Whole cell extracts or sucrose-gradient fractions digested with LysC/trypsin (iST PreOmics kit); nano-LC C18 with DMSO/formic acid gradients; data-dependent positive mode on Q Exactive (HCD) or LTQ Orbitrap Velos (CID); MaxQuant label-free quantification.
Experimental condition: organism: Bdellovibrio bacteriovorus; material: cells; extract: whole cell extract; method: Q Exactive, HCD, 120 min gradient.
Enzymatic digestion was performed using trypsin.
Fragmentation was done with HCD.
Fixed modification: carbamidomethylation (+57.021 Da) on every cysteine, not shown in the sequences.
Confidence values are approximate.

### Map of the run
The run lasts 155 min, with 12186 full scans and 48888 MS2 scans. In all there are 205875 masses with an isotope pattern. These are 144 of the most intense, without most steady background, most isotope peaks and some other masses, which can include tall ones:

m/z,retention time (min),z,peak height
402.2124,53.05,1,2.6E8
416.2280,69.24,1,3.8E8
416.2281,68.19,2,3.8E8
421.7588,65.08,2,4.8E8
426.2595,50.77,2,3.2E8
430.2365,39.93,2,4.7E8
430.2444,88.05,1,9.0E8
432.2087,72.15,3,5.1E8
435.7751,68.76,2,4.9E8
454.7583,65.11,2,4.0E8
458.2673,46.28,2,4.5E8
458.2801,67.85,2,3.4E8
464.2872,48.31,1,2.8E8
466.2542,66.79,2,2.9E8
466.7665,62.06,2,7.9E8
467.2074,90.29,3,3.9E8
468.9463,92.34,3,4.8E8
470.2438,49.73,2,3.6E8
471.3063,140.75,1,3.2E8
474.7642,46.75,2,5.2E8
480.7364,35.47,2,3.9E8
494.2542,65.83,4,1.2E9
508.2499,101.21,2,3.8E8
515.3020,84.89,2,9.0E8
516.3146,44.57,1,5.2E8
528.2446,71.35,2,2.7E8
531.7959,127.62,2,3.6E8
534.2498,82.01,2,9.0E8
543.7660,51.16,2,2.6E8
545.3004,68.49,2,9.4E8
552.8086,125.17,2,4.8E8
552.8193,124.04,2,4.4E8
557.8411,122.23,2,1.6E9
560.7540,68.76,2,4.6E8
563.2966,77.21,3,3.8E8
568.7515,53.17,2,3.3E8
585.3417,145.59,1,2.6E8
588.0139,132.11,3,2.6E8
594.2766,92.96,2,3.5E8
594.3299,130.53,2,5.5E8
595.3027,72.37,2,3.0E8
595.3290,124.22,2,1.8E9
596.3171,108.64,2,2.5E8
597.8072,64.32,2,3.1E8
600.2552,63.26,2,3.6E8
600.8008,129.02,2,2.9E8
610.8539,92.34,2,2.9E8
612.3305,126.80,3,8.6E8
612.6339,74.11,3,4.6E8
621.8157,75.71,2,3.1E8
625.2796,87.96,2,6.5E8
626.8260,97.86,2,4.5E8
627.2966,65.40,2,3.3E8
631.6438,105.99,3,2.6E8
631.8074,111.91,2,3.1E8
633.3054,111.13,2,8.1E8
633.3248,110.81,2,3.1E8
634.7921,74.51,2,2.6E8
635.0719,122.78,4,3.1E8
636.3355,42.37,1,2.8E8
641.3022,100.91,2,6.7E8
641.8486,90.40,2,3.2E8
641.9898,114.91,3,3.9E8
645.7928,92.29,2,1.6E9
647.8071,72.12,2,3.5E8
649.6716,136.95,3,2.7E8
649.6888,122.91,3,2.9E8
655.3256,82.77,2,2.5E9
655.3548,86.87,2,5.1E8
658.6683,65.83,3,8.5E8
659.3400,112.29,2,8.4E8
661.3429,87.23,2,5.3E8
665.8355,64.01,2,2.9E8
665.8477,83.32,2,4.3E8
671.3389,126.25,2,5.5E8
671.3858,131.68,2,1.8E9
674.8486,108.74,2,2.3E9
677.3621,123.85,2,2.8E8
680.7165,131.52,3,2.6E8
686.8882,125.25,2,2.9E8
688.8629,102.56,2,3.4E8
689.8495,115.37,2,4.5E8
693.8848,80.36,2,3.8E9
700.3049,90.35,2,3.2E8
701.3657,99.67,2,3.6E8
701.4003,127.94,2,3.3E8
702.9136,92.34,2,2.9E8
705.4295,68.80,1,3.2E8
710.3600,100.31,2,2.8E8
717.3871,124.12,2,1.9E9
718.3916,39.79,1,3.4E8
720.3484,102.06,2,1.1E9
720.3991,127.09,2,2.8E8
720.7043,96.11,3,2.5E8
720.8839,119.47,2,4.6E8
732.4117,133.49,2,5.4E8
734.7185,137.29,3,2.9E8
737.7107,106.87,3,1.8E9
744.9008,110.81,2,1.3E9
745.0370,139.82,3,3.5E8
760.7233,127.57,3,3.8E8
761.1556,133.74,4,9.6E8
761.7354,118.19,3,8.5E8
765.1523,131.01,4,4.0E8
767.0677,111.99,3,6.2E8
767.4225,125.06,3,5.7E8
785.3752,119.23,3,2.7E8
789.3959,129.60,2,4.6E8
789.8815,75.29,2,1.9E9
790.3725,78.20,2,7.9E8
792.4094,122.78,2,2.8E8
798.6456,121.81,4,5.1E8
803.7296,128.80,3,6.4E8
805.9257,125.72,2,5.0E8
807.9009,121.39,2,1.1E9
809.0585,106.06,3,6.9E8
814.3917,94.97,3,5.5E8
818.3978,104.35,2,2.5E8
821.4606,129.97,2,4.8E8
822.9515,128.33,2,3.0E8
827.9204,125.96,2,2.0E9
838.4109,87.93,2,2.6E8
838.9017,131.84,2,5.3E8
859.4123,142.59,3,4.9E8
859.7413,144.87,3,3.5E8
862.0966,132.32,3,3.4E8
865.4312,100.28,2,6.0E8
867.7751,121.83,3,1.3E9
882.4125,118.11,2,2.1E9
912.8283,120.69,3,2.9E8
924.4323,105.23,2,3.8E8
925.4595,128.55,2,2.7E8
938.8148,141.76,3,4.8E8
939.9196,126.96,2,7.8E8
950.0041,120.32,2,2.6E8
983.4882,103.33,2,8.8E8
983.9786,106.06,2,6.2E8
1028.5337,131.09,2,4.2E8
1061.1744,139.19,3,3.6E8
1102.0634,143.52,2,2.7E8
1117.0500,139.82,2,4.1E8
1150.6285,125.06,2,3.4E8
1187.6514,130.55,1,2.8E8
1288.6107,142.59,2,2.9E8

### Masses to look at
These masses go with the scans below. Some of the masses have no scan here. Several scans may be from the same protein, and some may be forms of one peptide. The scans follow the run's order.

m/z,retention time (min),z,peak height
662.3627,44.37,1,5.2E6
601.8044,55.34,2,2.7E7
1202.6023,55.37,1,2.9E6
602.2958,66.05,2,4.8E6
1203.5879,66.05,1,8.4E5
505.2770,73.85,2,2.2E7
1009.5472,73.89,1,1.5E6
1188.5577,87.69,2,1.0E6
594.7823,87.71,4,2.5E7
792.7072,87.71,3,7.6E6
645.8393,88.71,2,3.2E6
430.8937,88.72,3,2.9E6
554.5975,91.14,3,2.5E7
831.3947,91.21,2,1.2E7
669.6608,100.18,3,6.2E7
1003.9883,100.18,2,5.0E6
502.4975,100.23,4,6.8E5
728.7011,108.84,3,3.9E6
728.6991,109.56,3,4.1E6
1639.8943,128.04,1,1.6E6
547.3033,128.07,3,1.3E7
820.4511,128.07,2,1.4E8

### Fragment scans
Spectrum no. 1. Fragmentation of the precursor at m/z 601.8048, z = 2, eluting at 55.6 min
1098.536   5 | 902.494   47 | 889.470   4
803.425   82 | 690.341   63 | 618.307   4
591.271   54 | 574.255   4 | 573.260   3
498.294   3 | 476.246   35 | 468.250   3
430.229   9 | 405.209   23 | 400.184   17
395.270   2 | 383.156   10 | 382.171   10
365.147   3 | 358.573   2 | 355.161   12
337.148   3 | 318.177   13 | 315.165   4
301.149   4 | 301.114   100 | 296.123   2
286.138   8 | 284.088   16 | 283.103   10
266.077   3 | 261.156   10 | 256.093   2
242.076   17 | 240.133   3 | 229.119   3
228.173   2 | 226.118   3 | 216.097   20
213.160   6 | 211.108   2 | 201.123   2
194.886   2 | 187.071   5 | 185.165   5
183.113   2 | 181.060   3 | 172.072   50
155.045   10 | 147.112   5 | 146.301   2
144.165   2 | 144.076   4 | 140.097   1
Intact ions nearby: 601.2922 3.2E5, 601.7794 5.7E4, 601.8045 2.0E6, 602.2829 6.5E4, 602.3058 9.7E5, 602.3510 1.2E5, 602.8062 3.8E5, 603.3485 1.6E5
Leading candidate: NGEVLVDASGNK
Confidence: 99%
Fragment matches: 301.114 (b3), 803.425 (y8), 690.341 (y7), 591.271 (y6), 172.072 (b2), 902.494 (y9), 476.246 (y5), 405.209 (y4), 216.097 (ASG internal), 400.184 (b4), 284.088 (b3-NH3), 318.177 (y3), 383.156 (b4-NH3), 155.045 (b2-NH3), 382.171 (b4-H2O), 261.156 (y2), 283.103 (b3-H2O), 286.138 (GEV internal), 213.160 (VL internal), 185.165 (VL-CO internal), 147.112 (y1), 187.071 (GE internal), 301.149 (y3-NH3), 144.076 (a2), 573.260 (y6-H2O), 229.119 (EV internal), 201.123 (EV-CO internal), 211.108 (EV-H2O internal)

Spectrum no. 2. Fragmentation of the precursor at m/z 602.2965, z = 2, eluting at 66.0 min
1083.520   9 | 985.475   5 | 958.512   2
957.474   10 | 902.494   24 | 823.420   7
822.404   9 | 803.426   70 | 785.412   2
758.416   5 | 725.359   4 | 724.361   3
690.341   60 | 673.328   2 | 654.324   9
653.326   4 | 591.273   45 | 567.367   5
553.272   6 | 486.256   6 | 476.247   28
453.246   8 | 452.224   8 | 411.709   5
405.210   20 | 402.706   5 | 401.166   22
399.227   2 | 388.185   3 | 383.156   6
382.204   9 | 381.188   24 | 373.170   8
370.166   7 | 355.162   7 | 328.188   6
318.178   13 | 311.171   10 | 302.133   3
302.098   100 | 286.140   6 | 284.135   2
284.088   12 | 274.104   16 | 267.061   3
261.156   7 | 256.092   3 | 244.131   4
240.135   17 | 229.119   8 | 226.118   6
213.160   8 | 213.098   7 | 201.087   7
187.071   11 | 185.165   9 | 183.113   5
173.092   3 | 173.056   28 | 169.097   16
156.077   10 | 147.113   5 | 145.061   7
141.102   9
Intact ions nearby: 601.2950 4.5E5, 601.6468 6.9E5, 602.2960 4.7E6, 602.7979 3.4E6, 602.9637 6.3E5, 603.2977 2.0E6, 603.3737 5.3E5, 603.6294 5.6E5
Against scan 1, the neutral mass is about 0.98 Da heavier. The peaks in common include that scan's y2, y3, y4, y5, y6, y7, y8 and y9. Moved by the same mass: that scan's b2 to 173.056, b3 to 302.098, b4 to 401.166.
Leading candidate: N(+0.98)GEVLVDASGNK
Confidence: 98%
Fragment matches: 302.098 (b3), 803.426 (y8), 690.341 (y7), 591.273 (y6), 173.056 (b2), 476.247 (y5), 902.494 (y9), 401.166 (b4), 405.210 (y4), 274.104 (a3), 318.178 (y3), 284.088 (b3-H2O), 187.071 (GE internal), 185.165 (VL-CO internal), 213.160 (VL internal), 229.119 (EV internal), 373.170 (a4), 261.156 (y2), 145.061 (a2), 286.140 (GEV internal), 328.188 (LVD internal), 383.156 (b4-H2O), 147.113 (y1), 244.131 (y2-NH3), 388.185 (y4-NH3), 785.412 (y8-H2O)

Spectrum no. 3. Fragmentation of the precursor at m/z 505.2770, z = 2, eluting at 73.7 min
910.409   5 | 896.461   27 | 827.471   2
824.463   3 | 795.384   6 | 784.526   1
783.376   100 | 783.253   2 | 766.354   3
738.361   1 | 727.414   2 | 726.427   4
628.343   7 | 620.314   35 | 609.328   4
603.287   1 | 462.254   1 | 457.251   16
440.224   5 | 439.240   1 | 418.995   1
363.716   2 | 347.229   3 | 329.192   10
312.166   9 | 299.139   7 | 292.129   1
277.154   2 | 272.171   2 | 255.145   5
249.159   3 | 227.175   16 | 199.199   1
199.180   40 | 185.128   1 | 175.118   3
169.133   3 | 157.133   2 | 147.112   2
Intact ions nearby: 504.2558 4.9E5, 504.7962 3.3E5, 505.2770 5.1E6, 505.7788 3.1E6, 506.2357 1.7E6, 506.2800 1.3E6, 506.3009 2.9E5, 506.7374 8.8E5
Leading candidate: ILYYQGPR
Confidence: 99%
Fragment matches: 783.376 (y6), 199.180 (a2), 620.314 (y5), 896.461 (y7), 227.175 (b2), 457.251 (y4), 329.192 (y3), 312.166 (y3-NH3), 255.145 (y2-NH3), 440.224 (y4-NH3), 249.159 (LY-CO internal), 766.354 (y6-NH3), 175.118 (y1), 277.154 (LY internal), 272.171 (y2), 439.240 (y4-H2O), 603.287 (y5-NH3), 292.129 (YQ internal)

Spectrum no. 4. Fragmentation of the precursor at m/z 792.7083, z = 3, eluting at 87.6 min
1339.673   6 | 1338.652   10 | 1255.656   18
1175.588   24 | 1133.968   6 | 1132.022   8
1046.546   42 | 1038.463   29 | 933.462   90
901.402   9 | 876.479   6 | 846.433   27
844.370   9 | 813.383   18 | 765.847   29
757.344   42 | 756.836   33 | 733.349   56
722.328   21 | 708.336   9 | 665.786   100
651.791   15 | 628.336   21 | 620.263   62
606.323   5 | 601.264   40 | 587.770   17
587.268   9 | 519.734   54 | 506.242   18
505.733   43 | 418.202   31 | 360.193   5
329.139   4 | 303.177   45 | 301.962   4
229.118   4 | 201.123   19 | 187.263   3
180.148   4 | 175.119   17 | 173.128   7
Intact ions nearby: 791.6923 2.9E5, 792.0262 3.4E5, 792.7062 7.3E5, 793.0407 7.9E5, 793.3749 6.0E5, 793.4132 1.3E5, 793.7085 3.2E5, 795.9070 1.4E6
Leading candidate: LSDQDREGHYEISLLSDDGAR
Confidence: 99%
Fragment matches: 665.786 (b11++), 933.462 (y9), 620.263 (y6), 733.349 (y7), 519.734 (b9++), 303.177 (y3), 1046.546 (y10), 757.344 (b13-H2O++ M+1), 601.264 (b10++), 756.836 (b13-H2O++), 418.202 (y4), 1038.463 (b9), 765.847 (b13++), 846.433 (y8), 1175.588 (y11), 722.328 (b12++), 201.123 (b2), 813.383 (b14-H2O++), 175.119 (y1), 1338.652 (y12), 901.402 (b8), 844.370 (b7), 1132.022 (y20++), 173.128 (a2)

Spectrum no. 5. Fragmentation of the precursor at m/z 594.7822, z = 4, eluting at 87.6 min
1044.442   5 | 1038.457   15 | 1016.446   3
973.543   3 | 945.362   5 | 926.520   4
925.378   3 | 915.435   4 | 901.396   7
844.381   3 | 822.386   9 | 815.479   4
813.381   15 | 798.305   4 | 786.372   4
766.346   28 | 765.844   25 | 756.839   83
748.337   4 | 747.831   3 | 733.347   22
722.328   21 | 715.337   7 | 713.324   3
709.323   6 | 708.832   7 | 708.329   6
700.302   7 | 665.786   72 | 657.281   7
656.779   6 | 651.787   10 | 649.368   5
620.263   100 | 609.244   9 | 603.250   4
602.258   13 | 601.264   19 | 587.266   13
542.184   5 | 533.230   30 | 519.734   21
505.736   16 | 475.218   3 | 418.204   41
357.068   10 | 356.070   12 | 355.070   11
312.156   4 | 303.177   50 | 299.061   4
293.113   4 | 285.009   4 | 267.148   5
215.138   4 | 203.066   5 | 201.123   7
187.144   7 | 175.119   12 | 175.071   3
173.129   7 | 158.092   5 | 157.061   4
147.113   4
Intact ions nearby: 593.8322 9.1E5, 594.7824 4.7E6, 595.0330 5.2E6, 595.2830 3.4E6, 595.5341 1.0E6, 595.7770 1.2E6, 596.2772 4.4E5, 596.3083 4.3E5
Same neutral mass as scan 4, in a different charge state and at about the same time. The peaks in common include scan 4's b11++, b12++, b13++, y1, y3, y4, y6 and y7.
Leading candidate: LSDQDREGHYEISLLSDDGAR
Confidence: 99%
Fragment matches: 620.263 (y6), 756.839 (b13-H2O++), 665.786 (b11++), 303.177 (y3), 418.204 (y4), 533.230 (y5), 766.346 (b13++ M+1), 765.844 (b13++), 733.347 (y7), 519.734 (b9++), 722.328 (b12++), 601.264 (b10++), 813.381 (b14-H2O++), 1038.457 (b9), 602.258 (y6-H2O), 175.119 (y1), 822.386 (b14++), 657.281 (b11-H2O++ M+1), 901.396 (b8), 715.337 (b6), 201.123 (b2), 173.129 (a2), 656.779 (b11-H2O++), 203.066 (SD internal), 158.092 (y1-NH3), 293.113 (YE internal), 713.324 (b12-H2O++), 175.071 (SD-CO internal), 844.381 (b7)

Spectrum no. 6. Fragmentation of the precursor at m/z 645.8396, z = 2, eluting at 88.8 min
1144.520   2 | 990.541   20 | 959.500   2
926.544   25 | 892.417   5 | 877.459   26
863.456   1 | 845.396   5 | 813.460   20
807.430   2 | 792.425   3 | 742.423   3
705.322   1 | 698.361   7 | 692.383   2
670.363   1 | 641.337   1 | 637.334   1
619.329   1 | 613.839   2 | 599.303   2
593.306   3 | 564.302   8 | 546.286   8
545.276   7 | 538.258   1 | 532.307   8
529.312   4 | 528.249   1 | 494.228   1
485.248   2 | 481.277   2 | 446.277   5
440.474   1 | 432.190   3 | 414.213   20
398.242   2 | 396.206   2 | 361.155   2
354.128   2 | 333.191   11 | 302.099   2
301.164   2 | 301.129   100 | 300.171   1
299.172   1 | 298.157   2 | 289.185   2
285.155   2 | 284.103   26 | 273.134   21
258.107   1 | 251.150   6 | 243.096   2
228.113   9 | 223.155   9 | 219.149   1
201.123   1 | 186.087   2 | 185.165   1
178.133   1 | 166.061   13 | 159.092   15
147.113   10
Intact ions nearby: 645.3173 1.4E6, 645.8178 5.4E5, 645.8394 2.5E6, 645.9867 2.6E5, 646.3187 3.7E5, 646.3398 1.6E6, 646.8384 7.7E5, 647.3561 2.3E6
Leading candidate: YHIANVM(+15.99)LWK
Confidence: 85%
Alternative assignments: YHIANVM(+15.99)IWK (10%)
Fragment matches under the best match: 301.129 (b2), 877.459 (y7), 926.544 (y8-CH4SO), 273.134 (a2), 813.460 (y7-CH4SO), 990.541 (y8), 414.213 (b3), 159.092 (Imm-W), 333.191 (y2), 147.113 (y1), 223.155 (HI-CO internal), 532.307 (y9-CH4SO++), 564.302 (y9++), 698.361 (b6), 251.150 (HI internal), 446.277 (y3), 845.396 (b7), 529.312 (y4-CH4SO), 742.423 (y6-CH4SO), 432.190 (ANVM(+15.99) internal), 593.306 (y4), 692.383 (y5), 398.242 (IANV internal), 485.248 (b4), 285.155 (ANV internal), 186.087 (AN internal), 396.206 (b3-H2O), 613.839 (p-CH4SO++), 361.155 (NVM(+15.99) internal), 670.363 (a6), 299.172 (IAN internal), 300.171 (LW internal)

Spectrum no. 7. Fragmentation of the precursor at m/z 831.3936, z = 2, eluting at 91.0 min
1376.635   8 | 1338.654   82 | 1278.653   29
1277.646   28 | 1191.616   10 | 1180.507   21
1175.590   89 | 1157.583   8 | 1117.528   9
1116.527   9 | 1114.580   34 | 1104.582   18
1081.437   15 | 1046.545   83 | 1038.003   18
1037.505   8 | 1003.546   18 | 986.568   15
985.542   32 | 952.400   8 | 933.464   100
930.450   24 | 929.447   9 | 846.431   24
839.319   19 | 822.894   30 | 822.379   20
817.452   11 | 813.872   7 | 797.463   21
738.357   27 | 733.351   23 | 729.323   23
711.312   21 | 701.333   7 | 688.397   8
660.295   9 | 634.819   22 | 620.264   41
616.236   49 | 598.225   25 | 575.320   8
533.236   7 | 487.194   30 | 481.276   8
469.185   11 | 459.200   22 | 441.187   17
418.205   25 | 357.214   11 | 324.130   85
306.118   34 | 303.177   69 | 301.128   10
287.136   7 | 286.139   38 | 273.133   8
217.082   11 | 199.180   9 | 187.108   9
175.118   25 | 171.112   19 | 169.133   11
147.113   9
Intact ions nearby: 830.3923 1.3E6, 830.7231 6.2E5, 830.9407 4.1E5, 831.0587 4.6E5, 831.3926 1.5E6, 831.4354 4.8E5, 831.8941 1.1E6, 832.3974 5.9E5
Against scan 5, the neutral mass is about 714.33 Da lighter. Shared peaks include scan 5's y1, y3, y4, y5, y6 and y7. Shifted by that mass: scan 5's b9 to 324.130 (b3 here).
Leading candidate: EGHYEISLLSDDGAR
Confidence: 99%
Fragment matches: 933.464 (y9), 1175.590 (y11), 324.130 (b3), 1046.545 (y10), 1338.654 (y12), 303.177 (y3), 616.236 (b5), 620.264 (y6), 306.118 (b3-H2O), 487.194 (b4), 738.357 (y13++), 175.118 (y1), 418.205 (y4), 598.225 (b5-H2O), 846.431 (y8), 733.351 (y7), 729.323 (b6), 459.200 (a4), 711.312 (b6-H2O), 822.379 (p-H2O++), 469.185 (b4-H2O), 301.128 (HY internal), 1157.583 (y11-H2O), 273.133 (HY-CO internal), 533.236 (y5)
Looks chimeric with: VADVYESTGPNIIQR [z=2] - 171.112 (b2), 286.139 (b3), 797.463 (y7), 985.542 (y9), 1114.580 (y10), 1277.646 (y11)

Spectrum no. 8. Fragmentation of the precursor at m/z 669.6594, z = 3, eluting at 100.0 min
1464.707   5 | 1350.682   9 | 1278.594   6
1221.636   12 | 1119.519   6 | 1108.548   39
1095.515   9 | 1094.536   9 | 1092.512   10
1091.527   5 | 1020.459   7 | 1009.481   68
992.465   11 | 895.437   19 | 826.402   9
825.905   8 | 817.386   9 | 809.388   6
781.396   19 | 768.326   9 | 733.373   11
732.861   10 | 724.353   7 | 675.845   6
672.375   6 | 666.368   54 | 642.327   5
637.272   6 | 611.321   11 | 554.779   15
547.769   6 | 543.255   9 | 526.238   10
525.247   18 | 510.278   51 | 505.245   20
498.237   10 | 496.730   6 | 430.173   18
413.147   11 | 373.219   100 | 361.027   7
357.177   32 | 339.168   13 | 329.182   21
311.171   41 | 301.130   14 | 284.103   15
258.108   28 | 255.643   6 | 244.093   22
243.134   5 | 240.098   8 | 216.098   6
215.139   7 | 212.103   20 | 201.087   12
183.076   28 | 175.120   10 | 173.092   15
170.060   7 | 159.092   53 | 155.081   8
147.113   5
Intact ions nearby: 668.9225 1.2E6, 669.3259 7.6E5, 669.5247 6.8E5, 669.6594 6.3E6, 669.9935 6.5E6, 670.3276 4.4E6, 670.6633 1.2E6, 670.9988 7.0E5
Leading candidate: EAGVWNELVNNDGVHPTR
Confidence: 99%
Fragment matches: 373.219 (y3), 1009.481 (y9), 666.368 (y6), 159.092 (Imm-W), 510.278 (y4), 1108.548 (y10), 357.177 (b4), 258.108 (b3), 183.076 (b2-H2O), 244.093 (NE internal), 329.182 (a4), 505.245 (y9++), 781.396 (y7), 895.437 (y8), 430.173 (WNE internal), 525.247 (b5-H2O), 554.779 (y10++), 173.092 (a2), 301.130 (WN internal), 339.168 (b4-H2O), 1221.636 (y11), 201.087 (b2), 611.321 (y11++), 732.861 (y13++), 175.120 (y1), 1350.682 (y12), 543.255 (b5), 1095.515 (b10-NH3), 1094.536 (b10-H2O), 826.402 (y14++ M+1), 817.386 (y14-NH3++), 768.326 (b7-H2O), 240.098 (b3-H2O), 825.905 (y14++), 724.353 (y13-NH3++), 215.139 (EL-CO internal), 675.845 (y12++), 496.730 (y9-NH3++), 216.098 (NE-CO internal), 255.643 (y4++), 243.134 (EL internal), 1091.527 (y10-NH3), 1464.707 (y13)

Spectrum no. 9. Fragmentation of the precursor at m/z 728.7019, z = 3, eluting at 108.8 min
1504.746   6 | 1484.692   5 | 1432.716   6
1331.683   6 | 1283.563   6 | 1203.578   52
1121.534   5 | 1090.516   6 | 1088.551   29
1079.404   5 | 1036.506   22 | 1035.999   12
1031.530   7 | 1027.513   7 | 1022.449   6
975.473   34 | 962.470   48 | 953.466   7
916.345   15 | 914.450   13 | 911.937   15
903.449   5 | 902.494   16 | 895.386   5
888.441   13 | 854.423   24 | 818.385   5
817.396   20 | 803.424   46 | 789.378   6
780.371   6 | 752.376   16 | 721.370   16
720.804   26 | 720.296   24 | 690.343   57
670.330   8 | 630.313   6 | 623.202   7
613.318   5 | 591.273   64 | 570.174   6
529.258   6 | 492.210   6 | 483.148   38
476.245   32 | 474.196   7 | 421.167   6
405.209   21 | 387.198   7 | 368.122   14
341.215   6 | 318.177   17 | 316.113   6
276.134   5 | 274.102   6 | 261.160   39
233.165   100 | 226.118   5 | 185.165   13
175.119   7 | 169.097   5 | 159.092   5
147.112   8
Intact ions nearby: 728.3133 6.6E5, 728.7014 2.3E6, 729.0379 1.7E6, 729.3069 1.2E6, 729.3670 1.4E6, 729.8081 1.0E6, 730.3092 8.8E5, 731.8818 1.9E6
Against scan 2, the neutral mass is about 980.51 Da heavier. Shared peaks include scan 2's y1, y3, y4, y5, y6, y7, y8 and y9.
Leading candidate: IFTDGFATKN(+0.98)GEVLVDASGNK
Confidence: 99%
Fragment matches: 233.165 (a2), 591.273 (y6), 690.343 (y7), 1203.578 (y12), 962.470 (b19++), 803.424 (y8), 261.160 (b2), 476.245 (y5), 1088.551 (y11), 854.423 (y17++), 1036.506 (y20++ M+1), 405.209 (y4), 817.396 (y16-NH3++), 318.177 (y3), 902.494 (y9), 911.937 (y18++), 1035.999 (y20++), 147.112 (y1), 1031.530 (y10), 953.466 (b19-H2O++), 387.198 (y4-H2O), 1331.683 (y13), 1432.716 (y14), 274.102 (TDG internal), 276.134 (GFA internal)

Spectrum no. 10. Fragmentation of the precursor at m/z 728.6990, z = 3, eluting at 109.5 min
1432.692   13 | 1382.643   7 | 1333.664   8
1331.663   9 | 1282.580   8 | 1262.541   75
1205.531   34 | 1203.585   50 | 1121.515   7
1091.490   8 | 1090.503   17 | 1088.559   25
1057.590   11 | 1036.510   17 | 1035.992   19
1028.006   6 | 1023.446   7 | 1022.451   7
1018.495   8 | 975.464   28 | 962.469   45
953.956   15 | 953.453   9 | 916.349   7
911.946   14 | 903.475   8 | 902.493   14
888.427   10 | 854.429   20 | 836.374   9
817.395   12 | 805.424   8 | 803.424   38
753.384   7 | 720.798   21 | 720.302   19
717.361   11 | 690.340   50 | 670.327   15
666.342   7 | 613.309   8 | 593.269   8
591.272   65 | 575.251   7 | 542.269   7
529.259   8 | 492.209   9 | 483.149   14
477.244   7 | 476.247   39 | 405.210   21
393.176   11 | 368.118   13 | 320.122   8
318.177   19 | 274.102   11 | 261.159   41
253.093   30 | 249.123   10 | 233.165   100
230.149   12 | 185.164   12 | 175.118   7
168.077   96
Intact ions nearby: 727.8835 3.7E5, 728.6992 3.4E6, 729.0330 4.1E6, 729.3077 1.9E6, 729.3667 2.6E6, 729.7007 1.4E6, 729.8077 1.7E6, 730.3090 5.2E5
The same precursor as scan 9. The peaks in common include scan 9's y8, y9, y11, y12, y13, y17++, y18++ and y20++.
Leading candidate: IFTDGFATKN(+0.98)GEVLVDASGNK
Confidence: 99%
Fragment matches: 233.165 (a2), 591.272 (y6), 1203.585 (y12), 690.340 (y7), 962.469 (b19++), 261.159 (b2), 476.247 (y5), 803.424 (y8), 1088.559 (y11), 405.210 (y4), 854.429 (y17++), 318.177 (y3), 1035.992 (y20++), 953.956 (b19-NH3++), 911.946 (y18++), 902.493 (y9), 817.395 (y16-NH3++), 230.149 (TK internal), 274.102 (TDG internal), 249.123 (FT internal), 953.453 (b19-H2O++), 1331.663 (y13), 1282.580 (b12), 320.122 (DGF internal), 666.342 (y13++)

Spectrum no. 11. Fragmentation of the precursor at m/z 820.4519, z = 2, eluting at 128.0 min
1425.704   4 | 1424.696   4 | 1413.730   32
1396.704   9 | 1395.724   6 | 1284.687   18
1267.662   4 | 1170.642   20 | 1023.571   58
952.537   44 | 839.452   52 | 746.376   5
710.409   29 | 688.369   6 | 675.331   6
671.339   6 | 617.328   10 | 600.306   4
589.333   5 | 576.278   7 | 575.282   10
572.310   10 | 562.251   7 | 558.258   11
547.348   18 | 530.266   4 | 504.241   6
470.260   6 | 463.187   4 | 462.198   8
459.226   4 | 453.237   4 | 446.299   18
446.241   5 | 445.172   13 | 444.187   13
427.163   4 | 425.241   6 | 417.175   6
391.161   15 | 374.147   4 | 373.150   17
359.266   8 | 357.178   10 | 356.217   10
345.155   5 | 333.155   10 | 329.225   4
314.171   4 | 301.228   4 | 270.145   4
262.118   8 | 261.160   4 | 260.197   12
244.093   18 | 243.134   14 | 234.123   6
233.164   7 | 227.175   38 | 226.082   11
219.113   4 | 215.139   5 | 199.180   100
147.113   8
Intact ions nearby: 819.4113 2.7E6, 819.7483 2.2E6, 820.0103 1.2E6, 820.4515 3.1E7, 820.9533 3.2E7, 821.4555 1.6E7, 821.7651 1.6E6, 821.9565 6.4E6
Leading candidate: LIENFAIEYTSVLK
Confidence: 99%
Fragment matches: 199.180 (a2), 1023.571 (y9), 839.452 (y7), 952.537 (y8), 227.175 (b2), 1413.730 (y12), 710.409 (y6), 1170.642 (y10), 446.299 (y4), 1284.687 (y11), 244.093 (EN internal), 547.348 (y5), 373.150 (ENF-H2O internal), 391.161 (ENF internal), 243.134 (IE internal), 260.197 (y2), 226.082 (EN-H2O internal), 617.328 (b5), 333.155 (NFA internal), 357.178 (IEN internal), 356.217 (b3), 1396.704 (y12-NH3), 262.118 (NF internal), 147.113 (y1), 462.198 (ENFA internal), 359.266 (y3), 234.123 (NF-CO internal), 671.339 (b6-NH3), 470.260 (b4), 1395.724 (y12-H2O), 688.369 (b6), 446.241 (NFAI internal), 215.139 (IE-CO internal), 589.333 (a5), 600.306 (b5-NH3), 1267.662 (y11-NH3), 453.237 (b4-NH3), 314.171 (AIE internal), 219.113 (FA internal)

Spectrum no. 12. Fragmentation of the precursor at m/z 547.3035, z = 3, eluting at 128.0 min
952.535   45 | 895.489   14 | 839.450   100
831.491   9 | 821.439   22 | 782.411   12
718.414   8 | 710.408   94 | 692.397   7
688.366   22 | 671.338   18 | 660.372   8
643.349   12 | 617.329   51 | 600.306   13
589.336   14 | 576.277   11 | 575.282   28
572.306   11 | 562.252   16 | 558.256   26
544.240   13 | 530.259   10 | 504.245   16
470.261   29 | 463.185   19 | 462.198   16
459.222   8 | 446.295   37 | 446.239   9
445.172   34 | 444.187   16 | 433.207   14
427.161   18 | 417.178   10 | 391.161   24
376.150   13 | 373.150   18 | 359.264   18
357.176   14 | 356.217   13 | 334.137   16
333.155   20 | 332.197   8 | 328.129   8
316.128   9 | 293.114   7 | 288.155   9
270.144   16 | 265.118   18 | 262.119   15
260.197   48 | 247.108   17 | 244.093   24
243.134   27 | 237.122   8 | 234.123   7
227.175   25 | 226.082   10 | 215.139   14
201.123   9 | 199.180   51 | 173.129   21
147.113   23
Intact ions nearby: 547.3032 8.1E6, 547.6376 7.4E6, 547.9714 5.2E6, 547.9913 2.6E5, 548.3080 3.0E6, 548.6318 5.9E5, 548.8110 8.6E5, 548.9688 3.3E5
Same neutral mass as scan 11, at another charge and at about the same time. Shared peaks include that scan's b6, y1, y2, y3, y4, y6, y7 and y8.
Leading candidate: LIENFAIEYTSVLK
Confidence: 99%
Fragment matches: 839.450 (y7), 710.408 (y6), 199.180 (a2), 617.329 (b5), 260.197 (y2), 952.535 (y8), 446.295 (y4), 470.261 (b4), 243.134 (IE internal), 227.175 (b2), 391.161 (ENF internal), 244.093 (EN internal), 147.113 (y1), 688.366 (b6), 821.439 (y7-H2O), 333.155 (NFA internal), 373.150 (ENF-H2O internal), 671.338 (b6-NH3), 265.118 (YT internal), 359.264 (y3), 247.108 (YT-H2O internal), 270.144 (TSV-H2O internal), 462.198 (ENFA internal), 504.245 (IENF internal), 262.119 (NF internal), 215.139 (y4-NH3++), 357.176 (IEN internal), 589.336 (a5), 600.306 (b5-NH3), 356.217 (b3), 226.082 (EN-H2O internal), 446.239 (NFAI internal), 288.155 (TSV internal), 332.197 (FAI internal), 237.122 (YT-CO internal), 660.372 (a6), 293.114 (EY internal), 234.123 (NF-CO internal), 692.397 (y6-H2O)

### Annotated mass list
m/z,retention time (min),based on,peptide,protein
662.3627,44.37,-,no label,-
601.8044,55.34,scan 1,NGEVLVDASGNK,PA14 domain-containing protein (Q6MIH4)
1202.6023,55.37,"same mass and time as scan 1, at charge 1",NGEVLVDASGNK,PA14 domain-containing protein (Q6MIH4)
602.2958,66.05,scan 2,N(+0.98)GEVLVDASGNK,PA14 domain-containing protein (Q6MIH4)
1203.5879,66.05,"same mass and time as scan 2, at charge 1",N(+0.98)GEVLVDASGNK,PA14 domain-containing protein (Q6MIH4)
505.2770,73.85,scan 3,ILYYQGPR,PA14 domain-containing protein (Q6MIH4)
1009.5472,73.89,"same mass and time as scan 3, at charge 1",ILYYQGPR,PA14 domain-containing protein (Q6MIH4)
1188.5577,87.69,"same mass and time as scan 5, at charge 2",LSDQDREGHYEISLLSDDGAR,PA14 domain-containing protein (Q6MIH4)
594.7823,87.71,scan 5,LSDQDREGHYEISLLSDDGAR,PA14 domain-containing protein (Q6MIH4)
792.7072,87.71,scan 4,LSDQDREGHYEISLLSDDGAR,PA14 domain-containing protein (Q6MIH4)
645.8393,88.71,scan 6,YHIANVM(+15.99)LWK,PA14 domain-containing protein (Q6MIH4)
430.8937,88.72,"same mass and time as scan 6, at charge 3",YHIANVM(+15.99)LWK,PA14 domain-containing protein (Q6MIH4)
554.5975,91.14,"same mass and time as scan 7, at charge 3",EGHYEISLLSDDGAR,PA14 domain-containing protein (Q6MIH4)
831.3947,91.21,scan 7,EGHYEISLLSDDGAR,PA14 domain-containing protein (Q6MIH4)
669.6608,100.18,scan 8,EAGVWNELVNNDGVHPTR,PA14 domain-containing protein (Q6MIH4)
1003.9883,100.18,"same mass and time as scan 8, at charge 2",EAGVWNELVNNDGVHPTR,PA14 domain-containing protein (Q6MIH4)
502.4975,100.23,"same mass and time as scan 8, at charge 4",EAGVWNELVNNDGVHPTR,PA14 domain-containing protein (Q6MIH4)
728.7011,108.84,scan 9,IFTDGFATKN(+0.98)GEVLVDASGNK,PA14 domain-containing protein (Q6MIH4)
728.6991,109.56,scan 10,IFTDGFATKN(+0.98)GEVLVDASGNK,PA14 domain-containing protein (Q6MIH4)
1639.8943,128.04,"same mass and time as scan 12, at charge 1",LIENFAIEYTSVLK,PA14 domain-containing protein (Q6MIH4)
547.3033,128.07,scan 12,LIENFAIEYTSVLK,PA14 domain-containing protein (Q6MIH4)
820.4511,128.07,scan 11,LIENFAIEYTSVLK,PA14 domain-containing protein (Q6MIH4)

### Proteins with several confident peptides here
- Scans 1, 2, 3, 4, 5, 6, 7, 8, 9, 10, 11 and 12: 8 peptides of PA14 domain-containing protein (Bd3184, Q6MIH4). These scans cover residues 122-177, 182-199 and 219-236 of its 392 residues.